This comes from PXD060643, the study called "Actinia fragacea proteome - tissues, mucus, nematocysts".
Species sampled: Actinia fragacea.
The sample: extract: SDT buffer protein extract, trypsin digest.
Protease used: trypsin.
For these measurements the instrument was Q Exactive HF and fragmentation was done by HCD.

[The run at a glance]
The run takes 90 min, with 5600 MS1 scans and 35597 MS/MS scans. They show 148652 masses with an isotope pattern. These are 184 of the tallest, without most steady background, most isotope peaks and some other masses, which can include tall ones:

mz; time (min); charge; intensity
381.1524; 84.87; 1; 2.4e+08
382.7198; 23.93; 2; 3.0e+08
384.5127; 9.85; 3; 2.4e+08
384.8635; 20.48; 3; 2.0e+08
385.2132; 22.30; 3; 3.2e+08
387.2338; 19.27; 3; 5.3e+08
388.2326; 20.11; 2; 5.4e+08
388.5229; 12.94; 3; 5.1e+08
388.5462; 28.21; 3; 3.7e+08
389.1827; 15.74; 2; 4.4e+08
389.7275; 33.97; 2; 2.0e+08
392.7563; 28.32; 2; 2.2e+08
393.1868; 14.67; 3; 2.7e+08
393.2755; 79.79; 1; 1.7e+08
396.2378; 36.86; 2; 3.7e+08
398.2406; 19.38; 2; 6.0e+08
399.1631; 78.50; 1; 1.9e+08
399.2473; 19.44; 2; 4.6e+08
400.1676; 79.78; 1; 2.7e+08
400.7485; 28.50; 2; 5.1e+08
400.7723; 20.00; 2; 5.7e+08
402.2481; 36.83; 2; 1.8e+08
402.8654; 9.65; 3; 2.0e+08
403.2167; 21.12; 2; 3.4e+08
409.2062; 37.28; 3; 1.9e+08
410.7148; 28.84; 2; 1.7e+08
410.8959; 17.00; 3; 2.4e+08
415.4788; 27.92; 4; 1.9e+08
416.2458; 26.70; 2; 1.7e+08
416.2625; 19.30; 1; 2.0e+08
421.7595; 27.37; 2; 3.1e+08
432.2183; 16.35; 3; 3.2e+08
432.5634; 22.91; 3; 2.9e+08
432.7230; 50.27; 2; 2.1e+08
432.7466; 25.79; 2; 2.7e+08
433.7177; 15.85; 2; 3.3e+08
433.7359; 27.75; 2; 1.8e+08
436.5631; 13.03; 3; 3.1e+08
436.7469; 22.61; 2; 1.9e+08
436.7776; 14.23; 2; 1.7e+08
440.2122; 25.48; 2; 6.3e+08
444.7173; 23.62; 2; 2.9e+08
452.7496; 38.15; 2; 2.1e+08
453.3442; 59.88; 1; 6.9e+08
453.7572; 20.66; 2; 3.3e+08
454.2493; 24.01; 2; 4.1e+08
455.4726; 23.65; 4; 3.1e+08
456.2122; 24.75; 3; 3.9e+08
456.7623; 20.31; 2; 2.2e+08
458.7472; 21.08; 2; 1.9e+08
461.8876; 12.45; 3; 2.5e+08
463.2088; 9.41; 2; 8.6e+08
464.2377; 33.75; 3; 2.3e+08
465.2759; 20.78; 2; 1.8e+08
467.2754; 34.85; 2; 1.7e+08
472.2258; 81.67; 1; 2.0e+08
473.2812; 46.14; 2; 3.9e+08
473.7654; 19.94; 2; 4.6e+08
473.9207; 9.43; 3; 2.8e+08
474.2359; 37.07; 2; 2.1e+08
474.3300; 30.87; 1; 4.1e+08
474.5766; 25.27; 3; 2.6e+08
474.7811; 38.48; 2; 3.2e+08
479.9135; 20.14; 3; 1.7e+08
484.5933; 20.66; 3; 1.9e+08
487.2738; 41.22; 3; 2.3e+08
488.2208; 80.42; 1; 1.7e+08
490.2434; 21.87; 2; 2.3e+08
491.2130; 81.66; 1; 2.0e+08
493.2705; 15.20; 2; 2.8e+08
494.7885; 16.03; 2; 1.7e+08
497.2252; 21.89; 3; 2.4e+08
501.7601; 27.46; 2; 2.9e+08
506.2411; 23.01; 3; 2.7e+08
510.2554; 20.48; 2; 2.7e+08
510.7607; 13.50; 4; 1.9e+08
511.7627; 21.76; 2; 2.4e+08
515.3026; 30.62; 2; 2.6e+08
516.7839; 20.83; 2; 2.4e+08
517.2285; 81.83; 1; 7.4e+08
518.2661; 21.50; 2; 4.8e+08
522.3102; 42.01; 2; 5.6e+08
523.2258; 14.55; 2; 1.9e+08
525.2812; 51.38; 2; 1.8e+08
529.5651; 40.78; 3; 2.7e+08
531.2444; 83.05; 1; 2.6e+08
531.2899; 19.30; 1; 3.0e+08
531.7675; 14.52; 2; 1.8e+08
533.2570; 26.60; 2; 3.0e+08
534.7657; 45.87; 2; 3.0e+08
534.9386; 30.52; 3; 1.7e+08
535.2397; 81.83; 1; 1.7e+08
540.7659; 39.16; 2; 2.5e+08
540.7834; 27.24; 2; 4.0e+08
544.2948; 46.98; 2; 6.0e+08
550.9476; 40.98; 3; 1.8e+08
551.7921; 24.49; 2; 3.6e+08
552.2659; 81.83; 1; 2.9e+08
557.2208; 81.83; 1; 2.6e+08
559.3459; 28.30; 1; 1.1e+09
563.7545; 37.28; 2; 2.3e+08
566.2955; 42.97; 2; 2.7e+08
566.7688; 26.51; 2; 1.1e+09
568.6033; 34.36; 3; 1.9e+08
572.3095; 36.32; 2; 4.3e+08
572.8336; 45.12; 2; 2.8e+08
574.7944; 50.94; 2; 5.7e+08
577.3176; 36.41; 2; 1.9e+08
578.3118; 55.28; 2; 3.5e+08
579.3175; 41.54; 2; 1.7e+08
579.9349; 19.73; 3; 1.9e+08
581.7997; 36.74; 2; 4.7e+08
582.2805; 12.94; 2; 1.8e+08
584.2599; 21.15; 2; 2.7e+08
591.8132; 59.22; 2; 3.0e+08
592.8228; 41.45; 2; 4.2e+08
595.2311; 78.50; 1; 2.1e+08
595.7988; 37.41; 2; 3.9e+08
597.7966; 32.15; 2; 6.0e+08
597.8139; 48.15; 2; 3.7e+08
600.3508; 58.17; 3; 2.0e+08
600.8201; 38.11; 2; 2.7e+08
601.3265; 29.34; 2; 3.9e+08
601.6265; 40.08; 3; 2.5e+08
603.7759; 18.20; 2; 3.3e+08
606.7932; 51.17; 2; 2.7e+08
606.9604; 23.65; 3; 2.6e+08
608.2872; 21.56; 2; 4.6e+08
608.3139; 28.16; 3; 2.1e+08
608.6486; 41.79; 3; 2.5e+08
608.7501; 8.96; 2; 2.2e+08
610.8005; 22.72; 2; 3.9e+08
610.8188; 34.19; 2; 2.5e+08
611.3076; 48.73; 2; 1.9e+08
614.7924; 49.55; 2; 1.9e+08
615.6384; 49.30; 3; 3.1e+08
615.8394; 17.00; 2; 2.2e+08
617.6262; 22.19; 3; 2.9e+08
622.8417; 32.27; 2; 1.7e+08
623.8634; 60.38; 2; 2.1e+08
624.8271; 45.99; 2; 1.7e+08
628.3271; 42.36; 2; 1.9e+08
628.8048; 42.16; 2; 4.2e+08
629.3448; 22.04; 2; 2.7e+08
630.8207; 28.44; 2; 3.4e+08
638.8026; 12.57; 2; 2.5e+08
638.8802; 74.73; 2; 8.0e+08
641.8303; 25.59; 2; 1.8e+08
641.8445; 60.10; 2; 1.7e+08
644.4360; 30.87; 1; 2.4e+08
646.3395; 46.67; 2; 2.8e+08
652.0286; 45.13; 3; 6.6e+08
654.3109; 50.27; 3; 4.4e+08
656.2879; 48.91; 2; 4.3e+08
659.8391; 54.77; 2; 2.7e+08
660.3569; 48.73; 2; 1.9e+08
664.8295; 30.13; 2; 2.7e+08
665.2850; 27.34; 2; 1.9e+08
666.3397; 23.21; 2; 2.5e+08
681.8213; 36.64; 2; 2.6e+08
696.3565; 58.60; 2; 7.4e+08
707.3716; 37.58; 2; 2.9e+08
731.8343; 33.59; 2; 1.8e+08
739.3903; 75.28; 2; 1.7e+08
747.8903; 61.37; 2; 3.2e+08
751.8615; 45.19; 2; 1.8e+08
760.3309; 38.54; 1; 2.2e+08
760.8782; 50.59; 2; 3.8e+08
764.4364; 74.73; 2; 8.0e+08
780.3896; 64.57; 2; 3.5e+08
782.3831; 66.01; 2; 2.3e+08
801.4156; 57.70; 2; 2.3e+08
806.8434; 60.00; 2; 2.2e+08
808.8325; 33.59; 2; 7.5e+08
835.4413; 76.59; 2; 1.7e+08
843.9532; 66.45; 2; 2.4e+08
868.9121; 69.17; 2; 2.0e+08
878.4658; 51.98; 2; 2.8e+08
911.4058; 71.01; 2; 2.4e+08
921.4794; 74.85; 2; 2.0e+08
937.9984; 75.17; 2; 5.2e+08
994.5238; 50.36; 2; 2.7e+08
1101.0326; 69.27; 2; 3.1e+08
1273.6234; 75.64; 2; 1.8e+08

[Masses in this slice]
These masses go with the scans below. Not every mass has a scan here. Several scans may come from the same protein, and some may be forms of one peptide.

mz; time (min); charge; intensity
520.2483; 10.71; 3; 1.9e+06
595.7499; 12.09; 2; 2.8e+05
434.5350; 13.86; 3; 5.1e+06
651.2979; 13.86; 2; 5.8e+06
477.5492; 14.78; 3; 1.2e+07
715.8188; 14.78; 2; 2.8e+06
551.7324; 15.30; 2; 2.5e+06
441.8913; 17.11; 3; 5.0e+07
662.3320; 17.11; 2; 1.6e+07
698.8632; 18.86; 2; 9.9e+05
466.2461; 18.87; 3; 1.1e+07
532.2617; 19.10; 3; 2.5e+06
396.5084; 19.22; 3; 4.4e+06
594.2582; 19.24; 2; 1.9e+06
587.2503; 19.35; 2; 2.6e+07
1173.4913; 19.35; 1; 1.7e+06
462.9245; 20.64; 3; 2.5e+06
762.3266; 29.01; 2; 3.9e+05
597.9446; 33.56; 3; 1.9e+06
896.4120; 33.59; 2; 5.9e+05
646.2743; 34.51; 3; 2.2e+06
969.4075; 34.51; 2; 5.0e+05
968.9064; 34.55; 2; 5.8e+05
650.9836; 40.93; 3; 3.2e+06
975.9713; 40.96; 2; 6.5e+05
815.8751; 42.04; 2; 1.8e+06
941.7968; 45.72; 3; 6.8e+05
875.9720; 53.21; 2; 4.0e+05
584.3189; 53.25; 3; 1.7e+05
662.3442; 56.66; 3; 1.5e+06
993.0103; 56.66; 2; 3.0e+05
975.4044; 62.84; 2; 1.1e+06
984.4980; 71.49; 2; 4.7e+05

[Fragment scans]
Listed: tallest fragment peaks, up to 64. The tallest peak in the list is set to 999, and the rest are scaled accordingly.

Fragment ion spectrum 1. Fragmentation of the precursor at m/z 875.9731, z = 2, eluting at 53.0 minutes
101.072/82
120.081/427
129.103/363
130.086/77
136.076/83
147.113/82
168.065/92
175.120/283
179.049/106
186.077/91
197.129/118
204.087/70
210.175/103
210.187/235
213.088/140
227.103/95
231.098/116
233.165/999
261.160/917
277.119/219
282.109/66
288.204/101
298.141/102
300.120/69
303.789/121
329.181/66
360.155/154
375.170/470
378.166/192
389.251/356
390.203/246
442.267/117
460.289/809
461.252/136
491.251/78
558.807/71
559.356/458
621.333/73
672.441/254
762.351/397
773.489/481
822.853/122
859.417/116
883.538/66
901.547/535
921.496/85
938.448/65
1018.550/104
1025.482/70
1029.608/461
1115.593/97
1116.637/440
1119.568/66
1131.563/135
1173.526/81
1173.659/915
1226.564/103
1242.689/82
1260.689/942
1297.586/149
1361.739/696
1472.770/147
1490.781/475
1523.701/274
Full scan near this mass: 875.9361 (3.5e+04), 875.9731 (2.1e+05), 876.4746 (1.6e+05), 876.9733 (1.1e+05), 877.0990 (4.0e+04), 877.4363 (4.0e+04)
Labelled peaks:
y1 175.120
y2 288.204
y3 389.251
y4 460.289
y5 559.356
y6 672.441
y7 773.489
y8 901.547
y9 1029.608
y10 1116.637
y11 1173.659
y12 1260.689
y13 1361.739
y14 1490.781
b2 261.160
b3 390.203
b4 491.251
y8-H2O 883.538
y8-H2O++ 442.267
y12-H2O 1242.689
y14-H2O 1472.770
a2 233.165
int. ET-H2O 213.088
int. ET 231.098
int. FE 277.119
int. FET-H2O 360.155
int. FET 378.166
Q immonium 101.072
F immonium 120.081
Match: IFETSGSQQTLVATLR
Match confidence: near certain, 99%
Source protein: Protein SEC13 homolog (LOC116304898, A0A6P8IX73, Actinia tenebrosa)

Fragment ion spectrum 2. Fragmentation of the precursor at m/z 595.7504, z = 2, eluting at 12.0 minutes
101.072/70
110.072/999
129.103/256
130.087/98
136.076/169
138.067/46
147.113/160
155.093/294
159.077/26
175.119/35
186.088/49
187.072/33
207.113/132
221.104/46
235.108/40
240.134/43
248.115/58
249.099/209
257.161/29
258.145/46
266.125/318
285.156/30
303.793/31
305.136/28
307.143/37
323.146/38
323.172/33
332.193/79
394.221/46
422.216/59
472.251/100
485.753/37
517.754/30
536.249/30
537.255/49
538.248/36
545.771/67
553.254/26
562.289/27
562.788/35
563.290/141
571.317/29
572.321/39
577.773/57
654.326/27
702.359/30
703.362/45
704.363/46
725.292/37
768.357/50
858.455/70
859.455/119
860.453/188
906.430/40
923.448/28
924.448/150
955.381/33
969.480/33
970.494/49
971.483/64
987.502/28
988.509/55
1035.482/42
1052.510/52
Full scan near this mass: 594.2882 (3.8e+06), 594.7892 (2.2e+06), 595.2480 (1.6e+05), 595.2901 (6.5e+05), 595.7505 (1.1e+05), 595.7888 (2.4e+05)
Labelled peaks:
y1 147.113
y2 307.143
y6 725.292
y8 955.381
b2 235.108
y1-H2O 129.103
y1-NH3 130.087
a2 207.113
Y immonium 136.076
Match: AYTEAM(+15.99)EAC(+57.02)K isolated at M+1
Match confidence: toss-up, 55%
Other candidates: another sequence or form, toss-up, 45%
Source protein: 14-3-3-like protein 2 (LOC116286467, A0A6P8H7Y1, Actinia tenebrosa), if the peptide is right

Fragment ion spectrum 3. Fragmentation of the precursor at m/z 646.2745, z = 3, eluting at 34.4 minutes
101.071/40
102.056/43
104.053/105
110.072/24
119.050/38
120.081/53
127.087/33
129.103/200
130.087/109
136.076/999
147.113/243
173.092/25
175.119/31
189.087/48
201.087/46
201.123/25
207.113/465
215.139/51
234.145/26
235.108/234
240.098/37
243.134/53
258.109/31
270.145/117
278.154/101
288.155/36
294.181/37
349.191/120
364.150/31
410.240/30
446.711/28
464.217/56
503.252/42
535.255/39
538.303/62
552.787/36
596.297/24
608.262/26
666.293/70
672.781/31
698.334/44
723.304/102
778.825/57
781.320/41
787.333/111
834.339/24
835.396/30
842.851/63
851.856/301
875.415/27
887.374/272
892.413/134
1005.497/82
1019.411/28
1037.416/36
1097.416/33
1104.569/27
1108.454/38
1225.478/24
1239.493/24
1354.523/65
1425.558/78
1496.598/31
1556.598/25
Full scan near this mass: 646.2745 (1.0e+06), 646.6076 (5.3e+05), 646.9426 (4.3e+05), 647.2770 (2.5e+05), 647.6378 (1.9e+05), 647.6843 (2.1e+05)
Labelled peaks:
y1 147.113
y2 278.154
y3 349.191
y4 464.217
y5 535.255
y6 666.293
y7 781.320
y10++ 608.262
y11++ 672.781
y12++ 723.304
y13++ 787.333
y14++ 851.856
y15++ 887.374
b2 235.108
b3 364.150
y1-H2O 129.103
y1-NH3 130.087
y13-NH3++ 778.825
y14-H2O++ 842.851
a2 207.113
int. AE-CO 173.092
int. AE 201.087
int. EQ-H2O 240.098
int. EQ 258.109
Q immonium 101.071
E immonium 102.056
M immonium 104.053
Y immonium 136.076
Match: YAEQTERYDDMADAMK
Match confidence: near certain, 99%
Source protein: 14-3-3-like protein 2 (LOC116286467, A0A6P8H7Y1, Actinia tenebrosa)

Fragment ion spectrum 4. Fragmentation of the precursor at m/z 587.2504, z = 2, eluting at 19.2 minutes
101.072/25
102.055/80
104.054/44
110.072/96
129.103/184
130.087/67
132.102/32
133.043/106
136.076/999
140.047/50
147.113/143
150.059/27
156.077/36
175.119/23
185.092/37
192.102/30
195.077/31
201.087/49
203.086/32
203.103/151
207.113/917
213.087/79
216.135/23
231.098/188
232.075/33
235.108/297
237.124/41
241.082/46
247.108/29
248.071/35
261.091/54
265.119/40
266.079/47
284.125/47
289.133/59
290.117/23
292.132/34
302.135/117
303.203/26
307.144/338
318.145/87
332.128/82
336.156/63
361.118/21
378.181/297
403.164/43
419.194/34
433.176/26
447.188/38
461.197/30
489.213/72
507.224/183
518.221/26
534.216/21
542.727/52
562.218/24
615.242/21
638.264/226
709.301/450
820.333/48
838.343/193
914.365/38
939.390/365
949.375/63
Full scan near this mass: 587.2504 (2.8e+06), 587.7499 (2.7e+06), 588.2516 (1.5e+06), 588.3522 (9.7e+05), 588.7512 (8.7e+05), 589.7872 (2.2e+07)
Labelled peaks:
y1 147.113
y2 307.144
y3 378.181
y4 507.224
y5 638.264
y6 709.301
y7 838.343
y8 939.390
b2 235.108
b3 336.156
y1-H2O 129.103
y1-NH3 130.087
y2-H2O 289.133
y2-NH3 290.117
y4-H2O 489.213
y7-H2O 820.333
y8-H2O++ 461.197
y9-H2O++ 542.727
b3-H2O 318.145
b4-H2O 447.188
b5-H2O 518.221
a2 207.113
int. EA 201.087
int. AM 203.086
int. TE-CO 203.103
int. TE-H2O 213.087
int. TE 231.098
int. AC(+57.02) 232.075
int. YT-CO 237.124
int. YT-H2O 247.108
int. ME 261.091
int. YT 265.119
int. TEA-H2O 284.125
int. TEA 302.135
int. EAM 332.128
int. EAC(+57.02) 361.118
int. AMEA 403.164
int. TEAM 433.176
E immonium 102.055
M immonium 104.054
C(cam) immonium 133.043
Y immonium 136.076
Match: AYTEAMEAC(+57.02)K
Match confidence: near certain, 99%
Source protein: 14-3-3-like protein 2 (LOC116286467, A0A6P8H7Y1, Actinia tenebrosa)

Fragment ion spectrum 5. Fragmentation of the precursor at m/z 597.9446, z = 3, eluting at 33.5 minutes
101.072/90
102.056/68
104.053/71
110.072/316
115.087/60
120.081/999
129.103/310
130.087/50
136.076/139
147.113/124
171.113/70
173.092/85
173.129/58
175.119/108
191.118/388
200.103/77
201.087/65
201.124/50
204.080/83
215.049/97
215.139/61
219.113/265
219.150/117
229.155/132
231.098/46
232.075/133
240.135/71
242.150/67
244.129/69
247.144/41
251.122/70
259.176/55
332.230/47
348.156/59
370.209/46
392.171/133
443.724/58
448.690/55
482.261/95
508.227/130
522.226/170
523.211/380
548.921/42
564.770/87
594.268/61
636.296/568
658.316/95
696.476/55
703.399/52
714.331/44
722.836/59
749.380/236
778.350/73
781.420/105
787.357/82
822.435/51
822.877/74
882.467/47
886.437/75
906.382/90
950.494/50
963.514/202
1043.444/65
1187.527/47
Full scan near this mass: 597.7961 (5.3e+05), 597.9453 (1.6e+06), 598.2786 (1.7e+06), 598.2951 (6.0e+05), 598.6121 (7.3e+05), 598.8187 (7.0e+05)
Labelled peaks:
y1 175.119
y3 392.171
y4 523.211
y5 636.296
y6 749.380
y7 886.437
y7++ 443.724
y10 1187.527
y10++ 594.268
y11++ 658.316
y12++ 722.836
y13++ 787.357
y14++ 822.877
y14+++ 548.921
b2 219.113
b3 348.156
b8 906.382
b9 1043.444
b9++ 522.226
y12-NH3++ 714.331
y13-H2O++ 778.350
a2 191.118
int. AE-CO 173.092
int. AE 201.087
int. KD 244.129
E immonium 102.056
M immonium 104.053
H immonium 110.072
F immonium 120.081
Match: FAEEKDADHLIMGC(+57.02)R
Match confidence: near certain, 99%
Source protein: Uncharacterized protein LOC116289179 (LOC116289179, A0A6P8H6A1, Actinia tenebrosa)

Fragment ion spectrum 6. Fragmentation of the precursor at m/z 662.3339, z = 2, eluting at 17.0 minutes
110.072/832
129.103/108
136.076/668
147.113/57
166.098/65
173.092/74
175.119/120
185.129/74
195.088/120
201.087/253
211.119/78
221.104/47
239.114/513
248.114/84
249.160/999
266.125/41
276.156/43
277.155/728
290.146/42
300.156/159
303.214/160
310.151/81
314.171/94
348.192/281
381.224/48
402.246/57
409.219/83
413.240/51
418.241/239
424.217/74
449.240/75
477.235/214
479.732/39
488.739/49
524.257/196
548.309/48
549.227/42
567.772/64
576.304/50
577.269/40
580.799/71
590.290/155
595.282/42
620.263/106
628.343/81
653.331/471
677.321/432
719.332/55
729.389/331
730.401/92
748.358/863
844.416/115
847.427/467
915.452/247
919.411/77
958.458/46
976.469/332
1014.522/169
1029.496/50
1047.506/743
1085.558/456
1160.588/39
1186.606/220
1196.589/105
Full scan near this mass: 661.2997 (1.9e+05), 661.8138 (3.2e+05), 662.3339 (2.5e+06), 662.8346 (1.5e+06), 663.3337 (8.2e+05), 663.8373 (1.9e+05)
Labelled peaks:
y1 147.113
y2 303.214
y3 418.241
y5 590.290
y6 677.321
y7 748.358
y8 847.427
y8++ 424.217
y9 976.469
y9++ 488.739
y10 1047.506
y10++ 524.257
y11 1160.588
y11++ 580.799
b2 277.155
b3 348.192
b4 477.235
b5 576.304
y1-H2O 129.103
y9-H2O 958.458
y9-H2O++ 479.732
y10-H2O 1029.496
a2 249.160
a4 449.240
a5 548.309
parent-H2O++ 653.331
int. AE-CO 173.092
int. LA 185.129
int. AE 201.087
int. AEV 300.156
int. LAE 314.171
int. LAEV 413.240
Y immonium 136.076
Match: YLAEVASGDDRK
Match confidence: near certain, 99%
Source protein: 14-3-3-like protein 2 (LOC116286467, A0A6P8H7Y1, Actinia tenebrosa)

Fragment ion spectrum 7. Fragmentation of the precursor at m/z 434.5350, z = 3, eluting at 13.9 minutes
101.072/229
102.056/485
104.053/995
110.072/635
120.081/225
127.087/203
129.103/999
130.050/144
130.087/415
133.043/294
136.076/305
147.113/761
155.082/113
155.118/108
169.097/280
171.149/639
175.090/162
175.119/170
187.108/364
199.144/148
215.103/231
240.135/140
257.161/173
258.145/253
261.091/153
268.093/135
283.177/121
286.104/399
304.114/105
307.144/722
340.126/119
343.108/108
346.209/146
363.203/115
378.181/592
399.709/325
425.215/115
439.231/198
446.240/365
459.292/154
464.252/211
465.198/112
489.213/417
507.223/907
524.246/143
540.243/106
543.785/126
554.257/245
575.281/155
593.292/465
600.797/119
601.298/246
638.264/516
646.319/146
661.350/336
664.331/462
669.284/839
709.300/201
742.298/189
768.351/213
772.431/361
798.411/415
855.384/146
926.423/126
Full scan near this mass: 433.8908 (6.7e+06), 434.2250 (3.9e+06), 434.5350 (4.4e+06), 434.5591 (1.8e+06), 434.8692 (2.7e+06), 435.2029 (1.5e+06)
Against scan 4, the neutral mass is about 128.10 Da heavier. Recurring here: scan 4's y1, y2, y3, y4, y5 and y6. Moved by the same mass: that scan's b2 to 363.203 (b3 here), b3 to 464.252 (b4 here).
Labelled peaks:
y1 147.113
y2 307.144
y3 378.181
y4 507.223
y5 638.264
y6 709.300
b3 363.203
b4 464.252
b5 593.292
b6 664.331
y1-H2O 129.103
y1-NH3 130.087
y4-H2O 489.213
b4-H2O 446.240
b5-H2O 575.281
b6-H2O 646.319
int. AYTE 465.198
E immonium 102.056
M immonium 104.053
C(cam) immonium 133.043
Y immonium 136.076
Match: KAYTEAMEAC(+57.02)K
Match confidence: near certain, 99%
Source protein: 14-3-3-like protein 2 (LOC116286467, A0A6P8H7Y1, Actinia tenebrosa)

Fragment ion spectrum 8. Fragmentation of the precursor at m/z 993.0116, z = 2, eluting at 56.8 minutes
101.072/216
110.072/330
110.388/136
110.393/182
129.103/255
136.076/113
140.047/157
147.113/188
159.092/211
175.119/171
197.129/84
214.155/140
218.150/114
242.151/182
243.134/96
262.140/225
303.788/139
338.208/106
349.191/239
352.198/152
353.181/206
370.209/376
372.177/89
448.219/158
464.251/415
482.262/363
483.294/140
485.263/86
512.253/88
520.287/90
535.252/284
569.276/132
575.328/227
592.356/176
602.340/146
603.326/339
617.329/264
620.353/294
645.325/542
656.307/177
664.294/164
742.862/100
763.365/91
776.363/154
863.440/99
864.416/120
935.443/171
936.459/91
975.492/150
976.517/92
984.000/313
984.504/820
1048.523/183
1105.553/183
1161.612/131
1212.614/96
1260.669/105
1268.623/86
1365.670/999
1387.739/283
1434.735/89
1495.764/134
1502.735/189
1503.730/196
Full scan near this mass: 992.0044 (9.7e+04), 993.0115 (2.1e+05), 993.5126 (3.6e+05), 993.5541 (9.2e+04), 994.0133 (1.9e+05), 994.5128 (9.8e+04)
Labelled peaks:
y1 147.113
y2 262.140
y3 448.219
y4 535.252
y5 664.294
y6 763.365
y7 864.416
y8 935.443
y9 1048.523
y10 1105.553
y11 1268.623
y12 1365.670
y13 1502.735
b2 242.151
b3 370.209
b4 483.294
b5 620.353
y1-H2O 129.103
y13-H2O++ 742.862
b3-H2O 352.198
b3-NH3 353.181
b5-H2O 602.340
b5-NH3 603.326
b7-NH3 863.440
a1 101.072
a2 214.155
a5 592.356
parent-H2O++ 984.000
parent-NH3++ 984.504
H immonium 110.072
Y immonium 136.076
W immonium 159.092
y13 13C 1503.730
Match: QIQLHPYGLATVESWDK
Match confidence: near certain, 99%
Source protein: Uncharacterized protein LOC116289179 (LOC116289179, A0A6P8H6A1, Actinia tenebrosa)

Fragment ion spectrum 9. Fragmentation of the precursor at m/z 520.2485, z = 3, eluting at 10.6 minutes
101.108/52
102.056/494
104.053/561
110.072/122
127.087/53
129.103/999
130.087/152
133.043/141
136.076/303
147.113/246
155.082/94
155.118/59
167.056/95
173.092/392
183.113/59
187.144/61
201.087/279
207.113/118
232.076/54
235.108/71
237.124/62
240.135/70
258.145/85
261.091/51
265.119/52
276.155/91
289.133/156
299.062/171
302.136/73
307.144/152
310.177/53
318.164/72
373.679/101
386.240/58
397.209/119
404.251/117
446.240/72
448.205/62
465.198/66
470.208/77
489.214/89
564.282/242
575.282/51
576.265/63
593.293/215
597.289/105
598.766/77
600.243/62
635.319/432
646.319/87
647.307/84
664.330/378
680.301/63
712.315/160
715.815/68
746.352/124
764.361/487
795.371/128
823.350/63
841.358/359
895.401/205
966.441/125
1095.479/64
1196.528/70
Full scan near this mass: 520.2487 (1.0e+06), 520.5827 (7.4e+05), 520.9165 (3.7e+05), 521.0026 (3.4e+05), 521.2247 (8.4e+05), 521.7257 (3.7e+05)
Labelled peaks: no ion series assigned
Match: unknown

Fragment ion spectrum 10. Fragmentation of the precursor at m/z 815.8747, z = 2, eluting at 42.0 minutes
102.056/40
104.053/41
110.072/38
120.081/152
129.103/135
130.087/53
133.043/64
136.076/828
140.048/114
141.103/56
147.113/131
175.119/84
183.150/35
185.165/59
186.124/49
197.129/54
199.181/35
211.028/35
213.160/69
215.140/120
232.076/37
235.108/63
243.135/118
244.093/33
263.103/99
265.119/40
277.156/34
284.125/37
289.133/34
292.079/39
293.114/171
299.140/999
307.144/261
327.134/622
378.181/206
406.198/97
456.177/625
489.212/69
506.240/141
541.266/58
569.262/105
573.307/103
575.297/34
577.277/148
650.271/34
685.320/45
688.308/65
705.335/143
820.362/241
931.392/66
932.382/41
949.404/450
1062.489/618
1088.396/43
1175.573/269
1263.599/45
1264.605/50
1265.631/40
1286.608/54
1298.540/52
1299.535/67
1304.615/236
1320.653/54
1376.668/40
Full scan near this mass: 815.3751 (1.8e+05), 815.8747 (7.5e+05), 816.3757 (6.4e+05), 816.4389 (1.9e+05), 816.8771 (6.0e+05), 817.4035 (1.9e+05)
Labelled peaks:
y1 147.113
y2 307.144
y3 378.181
y4 506.240
y5 577.277
y6 705.335
y7 820.362
y8 949.404
y9 1062.489
y10 1175.573
y11 1304.615
b2 327.134
b3 456.177
b4 569.262
y1-H2O 129.103
y1-NH3 130.087
y2-H2O 289.133
y4-NH3 489.212
y6-NH3 688.308
y8-H2O 931.392
y8-NH3 932.382
y11-H2O 1286.608
a2 299.140
a4 541.266
int. EI-CO 215.140
int. AC(+57.02) 232.076
int. EI 243.135
int. DQ 244.093
int. YE-CO 265.119
int. YE 293.114
int. YEI 406.198
E immonium 102.056
C(cam) immonium 133.043
Y immonium 136.076
Match: YYEILEDQAQAC(+57.02)K
Match confidence: near certain, 99%
Source protein: 14-3-3-like protein 2 (LOC116286467, A0A6P8H7Y1, Actinia tenebrosa)

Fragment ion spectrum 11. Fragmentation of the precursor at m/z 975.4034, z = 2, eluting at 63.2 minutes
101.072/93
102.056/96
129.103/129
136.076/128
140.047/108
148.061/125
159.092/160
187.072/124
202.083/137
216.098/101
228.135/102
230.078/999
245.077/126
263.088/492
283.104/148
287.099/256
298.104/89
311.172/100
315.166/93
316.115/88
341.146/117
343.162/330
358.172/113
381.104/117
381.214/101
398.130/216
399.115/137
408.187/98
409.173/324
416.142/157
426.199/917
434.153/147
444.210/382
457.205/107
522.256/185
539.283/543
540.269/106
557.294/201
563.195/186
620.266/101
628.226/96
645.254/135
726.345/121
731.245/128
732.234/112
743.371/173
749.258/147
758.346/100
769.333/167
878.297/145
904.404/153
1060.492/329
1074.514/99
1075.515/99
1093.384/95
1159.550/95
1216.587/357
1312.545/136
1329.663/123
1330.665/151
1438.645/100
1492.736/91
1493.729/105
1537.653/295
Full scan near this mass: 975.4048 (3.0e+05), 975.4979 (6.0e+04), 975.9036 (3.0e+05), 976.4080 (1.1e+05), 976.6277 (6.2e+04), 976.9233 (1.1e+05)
Labelled peaks:
y1 148.061
y2 263.088
y4 434.153
y5 563.195
y7 749.258
y8 878.297
y10 1093.384
b2 230.078
b3 343.162
b4 444.210
b5 557.294
b6 743.371
y2-H2O 245.077
y4-H2O 416.142
y7-H2O 731.245
y7-NH3 732.234
b4-H2O 426.199
b5-H2O 539.283
b5-NH3 540.269
b6-NH3 726.345
a2 202.083
a3 315.166
int. EG 187.072
int. SQ 216.098
int. NL 228.135
int. GND 287.099
int. EGE-H2O 298.104
int. EGE 316.115
Q immonium 101.072
E immonium 102.056
W immonium 159.092
Match: DNLTLWNSQEGEEGNDE
Match confidence: near certain, 99%
Source protein: 14-3-3-like protein 2 (LOC116286467, A0A6P8H7Y1, Actinia tenebrosa)

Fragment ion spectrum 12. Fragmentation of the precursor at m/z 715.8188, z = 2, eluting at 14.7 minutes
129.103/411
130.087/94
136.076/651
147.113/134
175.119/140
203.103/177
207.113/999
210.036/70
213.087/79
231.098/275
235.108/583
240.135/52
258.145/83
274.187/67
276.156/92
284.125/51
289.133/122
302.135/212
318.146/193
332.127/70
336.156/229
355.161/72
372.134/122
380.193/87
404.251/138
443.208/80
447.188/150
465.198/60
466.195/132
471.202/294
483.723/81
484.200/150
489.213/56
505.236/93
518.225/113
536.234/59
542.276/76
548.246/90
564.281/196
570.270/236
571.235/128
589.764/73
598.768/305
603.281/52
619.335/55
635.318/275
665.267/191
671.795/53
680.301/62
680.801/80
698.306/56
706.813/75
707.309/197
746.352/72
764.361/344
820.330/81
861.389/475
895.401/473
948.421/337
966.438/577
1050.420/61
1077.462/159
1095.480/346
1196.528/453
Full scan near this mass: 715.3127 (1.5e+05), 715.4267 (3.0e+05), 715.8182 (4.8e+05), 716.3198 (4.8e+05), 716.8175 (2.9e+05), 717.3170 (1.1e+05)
Labelled peaks: no ion series assigned
Match: unidentified

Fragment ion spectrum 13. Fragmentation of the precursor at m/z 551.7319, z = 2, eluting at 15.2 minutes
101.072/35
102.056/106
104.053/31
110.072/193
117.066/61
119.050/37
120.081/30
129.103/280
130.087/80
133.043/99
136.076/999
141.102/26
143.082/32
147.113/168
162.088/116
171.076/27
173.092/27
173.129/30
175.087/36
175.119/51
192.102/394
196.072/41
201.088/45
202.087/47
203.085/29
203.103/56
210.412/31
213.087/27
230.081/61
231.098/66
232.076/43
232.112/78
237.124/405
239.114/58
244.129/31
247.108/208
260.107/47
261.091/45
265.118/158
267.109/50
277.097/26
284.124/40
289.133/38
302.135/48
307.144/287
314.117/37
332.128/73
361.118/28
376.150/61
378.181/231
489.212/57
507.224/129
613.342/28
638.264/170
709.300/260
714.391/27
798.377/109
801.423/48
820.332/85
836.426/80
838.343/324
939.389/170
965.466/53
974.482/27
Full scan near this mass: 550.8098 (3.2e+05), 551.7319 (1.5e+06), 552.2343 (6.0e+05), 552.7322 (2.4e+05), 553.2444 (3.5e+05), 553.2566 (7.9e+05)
Relative to scan 4, this peptide measures about 71.04 Da lighter. Shared peaks include that scan's y1, y2, y3, y4, y5, y6, y7 and y8. Moved by the same mass: that scan's b3 to 265.118 (b2 here).
Labelled peaks:
y1 147.113
y2 307.144
y3 378.181
y4 507.224
y5 638.264
y6 709.300
y7 838.343
y8 939.389
b2 265.118
y1-H2O 129.103
y1-NH3 130.087
y2-H2O 289.133
y4-H2O 489.212
y7-H2O 820.332
b2-H2O 247.108
b3-H2O 376.150
a2 237.124
int. EA-CO 173.092
int. EA 201.088
int. AM 203.085
int. TE-CO 203.103
int. TE-H2O 213.087
int. TE 231.098
int. AC(+57.02) 232.076
int. ME 261.091
int. TEA-H2O 284.124
int. TEA 302.135
int. EAM-H2O 314.117
int. EAM 332.128
int. EAC(+57.02) 361.118
E immonium 102.056
M immonium 104.053
C(cam) immonium 133.043
Y immonium 136.076
Match: YTEAMEAC(+57.02)K
Match confidence: near certain, 99%
Source protein: 14-3-3-like protein 2 (LOC116286467, A0A6P8H7Y1, Actinia tenebrosa)

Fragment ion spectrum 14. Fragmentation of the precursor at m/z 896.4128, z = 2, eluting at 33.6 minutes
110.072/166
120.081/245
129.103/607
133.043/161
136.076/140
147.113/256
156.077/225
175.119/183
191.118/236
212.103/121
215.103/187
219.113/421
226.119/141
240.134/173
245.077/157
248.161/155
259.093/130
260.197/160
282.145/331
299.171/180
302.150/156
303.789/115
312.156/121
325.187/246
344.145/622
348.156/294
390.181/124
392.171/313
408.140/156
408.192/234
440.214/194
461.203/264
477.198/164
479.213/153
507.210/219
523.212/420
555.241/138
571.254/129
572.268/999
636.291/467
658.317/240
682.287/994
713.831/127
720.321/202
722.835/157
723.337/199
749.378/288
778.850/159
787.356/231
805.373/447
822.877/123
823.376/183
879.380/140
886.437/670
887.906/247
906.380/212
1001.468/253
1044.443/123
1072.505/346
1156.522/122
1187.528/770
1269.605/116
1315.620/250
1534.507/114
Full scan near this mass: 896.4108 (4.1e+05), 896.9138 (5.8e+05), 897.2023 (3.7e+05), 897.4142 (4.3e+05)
The same neutral mass as scan 5, in a different charge state and at about the same time. Shared peaks include that scan's y5, y6, y7, y10, y11++, y12++, y13++ and y14++.
Labelled peaks:
y1 175.119
y3 392.171
y4 523.212
y5 636.291
y6 749.378
y7 886.437
y8 1001.468
y9 1072.505
y10 1187.528
y11 1315.620
y11++ 658.317
y12++ 722.835
y13++ 787.356
y14++ 822.877
b2 219.113
b3 348.156
b4 477.198
b6 720.321
b8 906.380
b10 1156.522
b11 1269.605
y12-H2O++ 713.831
y13-NH3++ 778.850
a2 191.118
parent-NH3++ 887.906
int. EE 259.093
int. IMG 302.150
H immonium 110.072
F immonium 120.081
C(cam) immonium 133.043
y12++ 13C 723.337
y14++ 13C 823.376
Match: FAEEKDADHLIMGC(+57.02)R
Match confidence: near certain, 99%
Source protein: Uncharacterized protein LOC116289179 (LOC116289179, A0A6P8H6A1, Actinia tenebrosa)

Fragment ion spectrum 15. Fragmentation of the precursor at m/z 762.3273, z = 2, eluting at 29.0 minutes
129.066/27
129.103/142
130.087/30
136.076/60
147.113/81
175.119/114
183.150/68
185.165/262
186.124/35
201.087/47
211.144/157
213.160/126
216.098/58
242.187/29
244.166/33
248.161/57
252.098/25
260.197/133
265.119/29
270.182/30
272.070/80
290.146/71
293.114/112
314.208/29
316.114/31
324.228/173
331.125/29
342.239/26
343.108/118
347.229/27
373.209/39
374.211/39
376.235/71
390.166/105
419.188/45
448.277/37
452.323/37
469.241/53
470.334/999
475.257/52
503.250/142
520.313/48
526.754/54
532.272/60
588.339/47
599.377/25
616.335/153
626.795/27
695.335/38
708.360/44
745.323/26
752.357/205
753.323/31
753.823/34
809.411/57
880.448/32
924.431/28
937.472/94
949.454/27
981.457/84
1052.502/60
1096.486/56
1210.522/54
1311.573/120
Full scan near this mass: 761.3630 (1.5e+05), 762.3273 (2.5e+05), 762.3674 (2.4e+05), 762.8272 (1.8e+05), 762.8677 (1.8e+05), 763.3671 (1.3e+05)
Labelled peaks:
y1 175.119
y2 290.146
y3 419.188
y4 532.272
y5 695.335
y6 752.357
y7 880.448
y8 937.472
y8++ 469.241
y9 1052.502
y9++ 526.754
y11++ 626.795
b2 272.070
b3 343.108
parent-H2O++ 753.323
int. AED 316.114
Y immonium 136.076
parent-H2O++ 13C 753.823
Match: (-17.03)-QC(+57.02)AEDGKGYLEDR
Match confidence: near certain, 99%
Source protein: Glutamine synthetase (LOC116301296, A0A6P8II22, Actinia tenebrosa)

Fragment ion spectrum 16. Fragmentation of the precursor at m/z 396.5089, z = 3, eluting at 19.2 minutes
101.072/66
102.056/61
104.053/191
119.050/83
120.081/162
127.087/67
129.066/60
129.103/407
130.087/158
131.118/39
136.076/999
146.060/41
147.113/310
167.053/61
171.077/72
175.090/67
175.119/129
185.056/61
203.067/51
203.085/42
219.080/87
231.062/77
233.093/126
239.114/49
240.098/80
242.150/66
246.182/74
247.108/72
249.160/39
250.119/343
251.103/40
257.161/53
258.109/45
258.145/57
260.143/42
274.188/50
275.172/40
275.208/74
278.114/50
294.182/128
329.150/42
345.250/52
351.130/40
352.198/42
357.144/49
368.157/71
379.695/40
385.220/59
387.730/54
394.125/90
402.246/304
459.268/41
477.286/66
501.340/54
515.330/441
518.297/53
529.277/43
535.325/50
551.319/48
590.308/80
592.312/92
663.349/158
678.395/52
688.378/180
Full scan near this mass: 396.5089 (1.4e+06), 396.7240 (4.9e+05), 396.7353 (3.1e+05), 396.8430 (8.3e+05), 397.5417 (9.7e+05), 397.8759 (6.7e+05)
Labelled peaks:
y1 147.113
y2 275.208
y4 477.286
y5 592.312
y6 663.349
b3 394.125
y1-H2O 129.103
y1-NH3 130.087
a2 251.103
int. ADA 258.109
M immonium 104.053
Y immonium 136.076
Match: YDDMADAMKK
Match confidence: near certain, 99%
Source protein: 14-3-3-like protein 2 (LOC116286467, A0A6P8H7Y1, Actinia tenebrosa)

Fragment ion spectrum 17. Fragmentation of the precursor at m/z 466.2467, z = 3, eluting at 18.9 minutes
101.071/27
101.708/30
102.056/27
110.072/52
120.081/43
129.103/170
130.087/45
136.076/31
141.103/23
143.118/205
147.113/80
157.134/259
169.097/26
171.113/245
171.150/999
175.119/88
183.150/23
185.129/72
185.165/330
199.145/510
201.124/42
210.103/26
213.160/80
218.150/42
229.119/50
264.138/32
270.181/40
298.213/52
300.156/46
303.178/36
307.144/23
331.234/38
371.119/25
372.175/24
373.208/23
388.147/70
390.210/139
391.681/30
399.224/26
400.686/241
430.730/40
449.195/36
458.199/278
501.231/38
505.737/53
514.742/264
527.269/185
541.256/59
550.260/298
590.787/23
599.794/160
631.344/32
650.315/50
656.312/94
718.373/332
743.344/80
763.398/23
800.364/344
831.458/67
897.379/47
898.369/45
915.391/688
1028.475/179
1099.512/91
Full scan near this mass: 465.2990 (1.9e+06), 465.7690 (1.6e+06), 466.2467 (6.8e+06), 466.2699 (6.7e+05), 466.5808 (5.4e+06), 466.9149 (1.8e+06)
Labelled peaks:
y1 175.119
y2 303.178
y3 390.210
y4 527.269
y4++ 264.138
y5 656.312
y6 743.344
y6++ 372.175
y7 800.364
y7++ 400.686
y8 915.391
y8++ 458.199
y9 1028.475
y9++ 514.742
y10 1099.512
y10++ 550.260
y11++ 599.794
b2 199.145
b3 298.213
y7-H2O++ 391.681
y8-H2O 897.379
y8-NH3 898.369
y8-H2O++ 449.195
y9-H2O++ 505.737
y10-H2O++ 541.256
y11-H2O++ 590.787
a2 171.150
int. VA-CO 143.118
int. AI-CO 157.134
int. VA 171.113
int. AI 185.129
int. ID-CO 201.124
int. ID 229.119
int. VVA 270.181
int. AID 300.156
int. VAID 399.224
Q immonium 101.071
E immonium 102.056
H immonium 110.072
Match: VVVAIDGSEHSQR
Match confidence: near certain, 99%
Source protein: Uncharacterized protein LOC116289179 (LOC116289179, A0A6P8H6A1, Actinia tenebrosa)

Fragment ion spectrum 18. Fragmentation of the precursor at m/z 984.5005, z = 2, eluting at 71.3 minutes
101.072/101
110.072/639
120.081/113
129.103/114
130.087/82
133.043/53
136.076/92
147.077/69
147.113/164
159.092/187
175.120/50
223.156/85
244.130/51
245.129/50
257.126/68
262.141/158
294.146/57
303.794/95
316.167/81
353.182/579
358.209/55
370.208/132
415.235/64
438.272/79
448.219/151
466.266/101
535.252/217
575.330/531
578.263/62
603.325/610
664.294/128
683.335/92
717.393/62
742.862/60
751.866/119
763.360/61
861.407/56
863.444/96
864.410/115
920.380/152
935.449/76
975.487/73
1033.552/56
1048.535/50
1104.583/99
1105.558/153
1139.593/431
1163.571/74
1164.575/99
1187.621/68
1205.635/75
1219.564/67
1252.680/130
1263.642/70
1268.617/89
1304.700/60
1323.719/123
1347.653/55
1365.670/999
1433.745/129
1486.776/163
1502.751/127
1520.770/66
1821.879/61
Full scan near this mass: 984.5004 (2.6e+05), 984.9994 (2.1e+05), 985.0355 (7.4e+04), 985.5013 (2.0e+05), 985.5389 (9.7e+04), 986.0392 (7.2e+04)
Against scan 8, the neutral mass is about 17.02 Da lighter. The peaks in common include scan 8's y5, y6, y7, y8, y9, y10, y11 and y12. Shifted by that mass: scan 8's b3 to 353.182, b4 to 466.266, b5 to 603.325.
Labelled peaks:
y1 147.113
y2 262.141
y3 448.219
y4 535.252
y5 664.294
y6 763.360
y7 864.410
y8 935.449
y9 1048.535
y10 1105.558
y11 1268.617
y12 1365.670
y12++ 683.335
y13++ 751.866
b3 353.182
b4 466.266
b5 603.325
b7 863.444
b9 1033.552
b10 1104.583
b11 1205.635
b12 1304.700
b13 1433.745
b14 1520.770
b16 1821.879
y1-H2O 129.103
y1-NH3 130.087
y2-H2O 244.130
y12-H2O 1347.653
y13-H2O++ 742.862
b11-H2O 1187.621
a4 438.272
a5 575.330
parent-H2O++ 975.487
Q immonium 101.072
H immonium 110.072
Y immonium 136.076
W immonium 159.092
Match: (-17.03)-QIQLHPYGLATVESWDK
Match confidence: near certain, 99%
Source protein: Uncharacterized protein LOC116289179 (LOC116289179, A0A6P8H6A1, Actinia tenebrosa)

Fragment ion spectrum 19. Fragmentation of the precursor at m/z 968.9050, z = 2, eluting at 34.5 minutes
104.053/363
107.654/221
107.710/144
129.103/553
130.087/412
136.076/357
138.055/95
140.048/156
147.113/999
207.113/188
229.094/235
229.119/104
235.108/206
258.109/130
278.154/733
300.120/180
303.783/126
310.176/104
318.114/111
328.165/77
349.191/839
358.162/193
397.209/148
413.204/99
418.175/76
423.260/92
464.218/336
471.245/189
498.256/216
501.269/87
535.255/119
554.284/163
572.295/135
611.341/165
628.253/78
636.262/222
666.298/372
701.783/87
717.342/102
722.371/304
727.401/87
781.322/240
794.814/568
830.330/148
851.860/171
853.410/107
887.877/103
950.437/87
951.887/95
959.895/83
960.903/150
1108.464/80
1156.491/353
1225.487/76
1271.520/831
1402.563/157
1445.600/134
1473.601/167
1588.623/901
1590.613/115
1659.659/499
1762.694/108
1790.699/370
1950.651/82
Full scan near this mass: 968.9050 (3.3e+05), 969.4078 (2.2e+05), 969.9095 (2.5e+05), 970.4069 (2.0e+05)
The same neutral mass as scan 3, at another charge and at about the same time. Recurring here: that scan's y1, y2, y3, y4, y5, y6, y7 and y14++.
Labelled peaks:
y1 147.113
y2 278.154
y3 349.191
y4 464.218
y5 535.255
y6 666.298
y7 781.322
y12 1445.600
y14++ 851.860
b2 235.108
b9 1156.491
b10 1271.520
b10++ 636.262
b11 1402.563
b11++ 701.783
b12 1473.601
b13 1588.623
b13++ 794.814
b14 1659.659
b14++ 830.330
b15 1790.699
y1-H2O 129.103
y1-NH3 130.087
a2 207.113
parent-H2O++ 959.895
int. EQ 258.109
int. DMA 318.114
M immonium 104.053
Y immonium 136.076
Match: YAEQTERYDDMADAMK
Match confidence: near certain, 99%
Source protein: 14-3-3-like protein 2 (LOC116286467, A0A6P8H7Y1, Actinia tenebrosa)

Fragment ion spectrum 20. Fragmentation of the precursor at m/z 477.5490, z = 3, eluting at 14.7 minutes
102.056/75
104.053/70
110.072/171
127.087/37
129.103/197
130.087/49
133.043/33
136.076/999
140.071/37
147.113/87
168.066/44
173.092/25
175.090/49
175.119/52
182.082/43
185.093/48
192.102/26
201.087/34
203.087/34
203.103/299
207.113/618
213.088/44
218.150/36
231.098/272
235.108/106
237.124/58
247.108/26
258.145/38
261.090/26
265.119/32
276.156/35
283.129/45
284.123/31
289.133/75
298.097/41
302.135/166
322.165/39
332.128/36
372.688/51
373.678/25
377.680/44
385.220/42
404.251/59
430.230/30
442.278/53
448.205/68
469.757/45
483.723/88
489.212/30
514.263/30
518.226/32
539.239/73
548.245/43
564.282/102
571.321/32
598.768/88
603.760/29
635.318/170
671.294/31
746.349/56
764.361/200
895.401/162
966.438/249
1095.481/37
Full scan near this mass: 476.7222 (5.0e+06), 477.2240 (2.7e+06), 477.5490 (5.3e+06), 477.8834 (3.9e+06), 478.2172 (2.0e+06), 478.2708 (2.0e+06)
Labelled peaks: no ion series assigned
Match: no peptide assigned

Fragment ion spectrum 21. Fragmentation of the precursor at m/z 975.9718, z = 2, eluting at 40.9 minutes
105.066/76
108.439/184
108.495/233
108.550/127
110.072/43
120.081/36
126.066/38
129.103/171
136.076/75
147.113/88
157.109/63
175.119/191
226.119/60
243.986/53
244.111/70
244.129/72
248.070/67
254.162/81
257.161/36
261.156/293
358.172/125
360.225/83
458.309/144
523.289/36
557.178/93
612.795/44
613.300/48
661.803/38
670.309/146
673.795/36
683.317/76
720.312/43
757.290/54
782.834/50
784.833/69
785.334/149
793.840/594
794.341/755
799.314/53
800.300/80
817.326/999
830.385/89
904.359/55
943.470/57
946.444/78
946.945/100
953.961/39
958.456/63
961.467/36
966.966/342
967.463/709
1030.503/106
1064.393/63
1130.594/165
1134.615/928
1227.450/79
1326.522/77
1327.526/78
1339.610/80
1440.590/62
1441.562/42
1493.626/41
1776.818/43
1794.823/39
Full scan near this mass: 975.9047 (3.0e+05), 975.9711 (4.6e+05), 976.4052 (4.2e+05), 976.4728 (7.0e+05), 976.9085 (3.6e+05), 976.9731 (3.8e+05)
Labelled peaks:
y1 175.119
y4 458.309
y10 1134.615
y16 1794.823
b2 254.162
b7 817.326
b13 1493.626
b14++ 782.834
b16 1776.818
y1-H2O 157.109
y2-NH3 257.161
b7-H2O 799.314
b7-NH3 800.300
b12-H2O++ 673.795
b15-H2O++ 830.385
parent-H2O++ 966.966
parent-NH3++ 967.463
Y immonium 136.076
Match: RPSSNC(+57.02)DPYSVTEAIVR
Match confidence: very likely, 90%
Source protein: Glutamine synthetase (LOC116301296, A0A6P8II22, Actinia tenebrosa)

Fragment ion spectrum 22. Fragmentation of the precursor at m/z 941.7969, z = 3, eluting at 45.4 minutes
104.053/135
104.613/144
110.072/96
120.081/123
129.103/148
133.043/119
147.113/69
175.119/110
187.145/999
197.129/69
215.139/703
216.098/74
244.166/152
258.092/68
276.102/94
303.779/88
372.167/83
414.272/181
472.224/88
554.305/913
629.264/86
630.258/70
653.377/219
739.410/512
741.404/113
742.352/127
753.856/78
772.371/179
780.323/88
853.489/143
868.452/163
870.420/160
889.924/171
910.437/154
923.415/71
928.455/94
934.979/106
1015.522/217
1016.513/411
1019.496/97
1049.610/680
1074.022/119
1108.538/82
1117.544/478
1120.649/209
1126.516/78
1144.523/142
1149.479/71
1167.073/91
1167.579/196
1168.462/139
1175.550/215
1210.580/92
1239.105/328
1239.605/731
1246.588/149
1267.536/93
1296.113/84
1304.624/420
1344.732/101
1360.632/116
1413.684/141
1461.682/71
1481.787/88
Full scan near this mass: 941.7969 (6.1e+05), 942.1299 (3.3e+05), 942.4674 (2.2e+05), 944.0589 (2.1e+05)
Labelled peaks:
y1 175.119
y5 554.305
y6 653.377
y8 853.489
y10 1049.610
y11 1120.649
y13 1344.732
y14 1481.787
y14++ 741.404
y17++ 934.979
y18++ 1016.513
y19++ 1074.022
y20++ 1117.544
y21++ 1167.073
y23++ 1239.105
y24++ 1304.624
b2 215.139
y20-H2O++ 1108.538
y24-NH3++ 1296.113
b2-H2O 197.129
b5-H2O 472.224
a2 187.145
int. MGS-H2O 258.092
int. MGS 276.102
M immonium 104.053
H immonium 110.072
C(cam) immonium 133.043
y21++ 13C 1167.579
y23++ 13C 1239.605
Match: TLMGSVSDYC(+57.02)VQHSHAPVTVVPPANR isolated at M+1
Match confidence: near certain, 99%
Source protein: Uncharacterized protein LOC116289179 (LOC116289179, A0A6P8H6A1, Actinia tenebrosa)

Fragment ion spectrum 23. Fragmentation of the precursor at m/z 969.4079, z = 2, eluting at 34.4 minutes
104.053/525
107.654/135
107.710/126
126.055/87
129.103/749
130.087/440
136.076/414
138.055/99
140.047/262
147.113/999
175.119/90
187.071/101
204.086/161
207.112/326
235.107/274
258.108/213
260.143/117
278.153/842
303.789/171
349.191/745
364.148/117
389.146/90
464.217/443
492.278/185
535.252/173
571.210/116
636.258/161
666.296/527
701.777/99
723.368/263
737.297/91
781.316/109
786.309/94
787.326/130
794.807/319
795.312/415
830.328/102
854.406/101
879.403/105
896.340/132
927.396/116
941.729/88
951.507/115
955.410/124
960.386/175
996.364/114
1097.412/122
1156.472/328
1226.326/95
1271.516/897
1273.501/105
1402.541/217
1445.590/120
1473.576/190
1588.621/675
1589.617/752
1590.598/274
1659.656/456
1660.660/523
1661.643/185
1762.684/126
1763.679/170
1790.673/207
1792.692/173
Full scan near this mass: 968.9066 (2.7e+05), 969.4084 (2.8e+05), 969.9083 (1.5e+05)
Labelled peaks:
y1 147.113
y2 278.153
y3 349.191
y4 464.217
y5 535.252
y6 666.296
y7 781.316
y8 896.340
y12 1445.590
y13++ 787.326
b2 235.107
b3 364.148
b9 1156.472
b10 1271.516
b10++ 636.258
b11 1402.541
b11++ 701.777
b12 1473.576
b12++ 737.297
b13 1588.621
b13++ 794.807
b14 1659.656
b14++ 830.328
b15 1790.673
y1-H2O 129.103
y1-NH3 130.087
y2-H2O 260.143
b13-NH3++ 786.309
a2 207.112
a15 1762.684
parent-NH3++ 960.386
int. AD 187.071
int. EQ 258.108
int. MADA 389.146
M immonium 104.053
Y immonium 136.076
b13++ 13C 795.312
b13 13C 1589.617
b14 13C 1660.660
a15 13C 1763.679
Match: YAEQTERYDDMADAMK isolated at M+1
Match confidence: near certain, 99%
Source protein: 14-3-3-like protein 2 (LOC116286467, A0A6P8H7Y1, Actinia tenebrosa)

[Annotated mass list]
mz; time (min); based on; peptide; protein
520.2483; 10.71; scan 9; no label; -
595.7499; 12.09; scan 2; AYTEAM(+15.99)EAC(+57.02)K isolated at M+1 (uncertain); 14-3-3-like protein 2 (A0A6P8H7Y1), if the peptide is right
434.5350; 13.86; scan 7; KAYTEAMEAC(+57.02)K; 14-3-3-like protein 2 (A0A6P8H7Y1)
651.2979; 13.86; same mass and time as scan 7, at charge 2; KAYTEAMEAC(+57.02)K; 14-3-3-like protein 2 (A0A6P8H7Y1)
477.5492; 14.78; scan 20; no label; -
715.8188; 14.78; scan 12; no label; -
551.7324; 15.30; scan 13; YTEAMEAC(+57.02)K; 14-3-3-like protein 2 (A0A6P8H7Y1)
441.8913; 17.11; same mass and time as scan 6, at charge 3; YLAEVASGDDRK; 14-3-3-like protein 2 (A0A6P8H7Y1)
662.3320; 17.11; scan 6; YLAEVASGDDRK; 14-3-3-like protein 2 (A0A6P8H7Y1)
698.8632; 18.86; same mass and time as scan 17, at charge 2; VVVAIDGSEHSQR; Uncharacterized protein LOC116289179 (A0A6P8H6A1)
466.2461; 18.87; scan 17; VVVAIDGSEHSQR; Uncharacterized protein LOC116289179 (A0A6P8H6A1)
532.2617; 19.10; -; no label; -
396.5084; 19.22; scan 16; YDDMADAMKK; 14-3-3-like protein 2 (A0A6P8H7Y1)
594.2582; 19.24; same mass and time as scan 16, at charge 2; YDDMADAMKK; 14-3-3-like protein 2 (A0A6P8H7Y1)
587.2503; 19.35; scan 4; AYTEAMEAC(+57.02)K; 14-3-3-like protein 2 (A0A6P8H7Y1)
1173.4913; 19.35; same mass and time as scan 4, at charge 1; AYTEAMEAC(+57.02)K; 14-3-3-like protein 2 (A0A6P8H7Y1)
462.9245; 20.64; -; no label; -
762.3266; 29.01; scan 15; (-17.03)-QC(+57.02)AEDGKGYLEDR; Glutamine synthetase (A0A6P8II22)
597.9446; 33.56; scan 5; FAEEKDADHLIMGC(+57.02)R; Uncharacterized protein LOC116289179 (A0A6P8H6A1)
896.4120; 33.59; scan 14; FAEEKDADHLIMGC(+57.02)R; Uncharacterized protein LOC116289179 (A0A6P8H6A1)
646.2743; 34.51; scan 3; YAEQTERYDDMADAMK; 14-3-3-like protein 2 (A0A6P8H7Y1)
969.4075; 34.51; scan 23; YAEQTERYDDMADAMK isolated at M+1; 14-3-3-like protein 2 (A0A6P8H7Y1)
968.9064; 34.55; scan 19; YAEQTERYDDMADAMK; 14-3-3-like protein 2 (A0A6P8H7Y1)
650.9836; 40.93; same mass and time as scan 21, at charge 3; RPSSNC(+57.02)DPYSVTEAIVR; Glutamine synthetase (A0A6P8II22)
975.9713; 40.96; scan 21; RPSSNC(+57.02)DPYSVTEAIVR; Glutamine synthetase (A0A6P8II22)
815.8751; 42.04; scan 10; YYEILEDQAQAC(+57.02)K; 14-3-3-like protein 2 (A0A6P8H7Y1)
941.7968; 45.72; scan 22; TLMGSVSDYC(+57.02)VQHSHAPVTVVPPANR isolated at M+1; Uncharacterized protein LOC116289179 (A0A6P8H6A1)
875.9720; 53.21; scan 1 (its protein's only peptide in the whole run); IFETSGSQQTLVATLR; Protein SEC13 homolog (A0A6P8IX73) (rests on one peptide)
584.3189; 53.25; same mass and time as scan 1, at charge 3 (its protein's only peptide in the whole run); IFETSGSQQTLVATLR; Protein SEC13 homolog (A0A6P8IX73) (rests on one peptide)
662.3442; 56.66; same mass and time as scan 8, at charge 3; QIQLHPYGLATVESWDK; Uncharacterized protein LOC116289179 (A0A6P8H6A1)
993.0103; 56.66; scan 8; QIQLHPYGLATVESWDK; Uncharacterized protein LOC116289179 (A0A6P8H6A1)
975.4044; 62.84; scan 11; DNLTLWNSQEGEEGNDE; 14-3-3-like protein 2 (A0A6P8H7Y1)
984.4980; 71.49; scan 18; (-17.03)-QIQLHPYGLATVESWDK; Uncharacterized protein LOC116289179 (A0A6P8H6A1)

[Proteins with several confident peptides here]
- Scans 3, 4, 6, 7, 10, 11, 13, 16, 19 and 23: 8 peptides of 14-3-3-like protein 2 (LOC116286467, A0A6P8H7Y1, Actinia tenebrosa). These scans cover residues 14-30, 130-141, 149-159, 181-193 and 226-242 of its 242 residues. Scan 2 may belong here too.
- Scans 5, 8, 14, 17, 18 and 22: 4 peptides of Uncharacterized protein LOC116289179 (LOC116289179, A0A6P8H6A1, Actinia tenebrosa). These scans cover residues 12-24, 52-68, 111-125 and 133-158 of its 165 residues.
- Scans 15 and 21: 2 peptides of Glutamine synthetase (LOC116301296, A0A6P8II22, Actinia tenebrosa). These scans cover residues 332-361 of its 369 residues.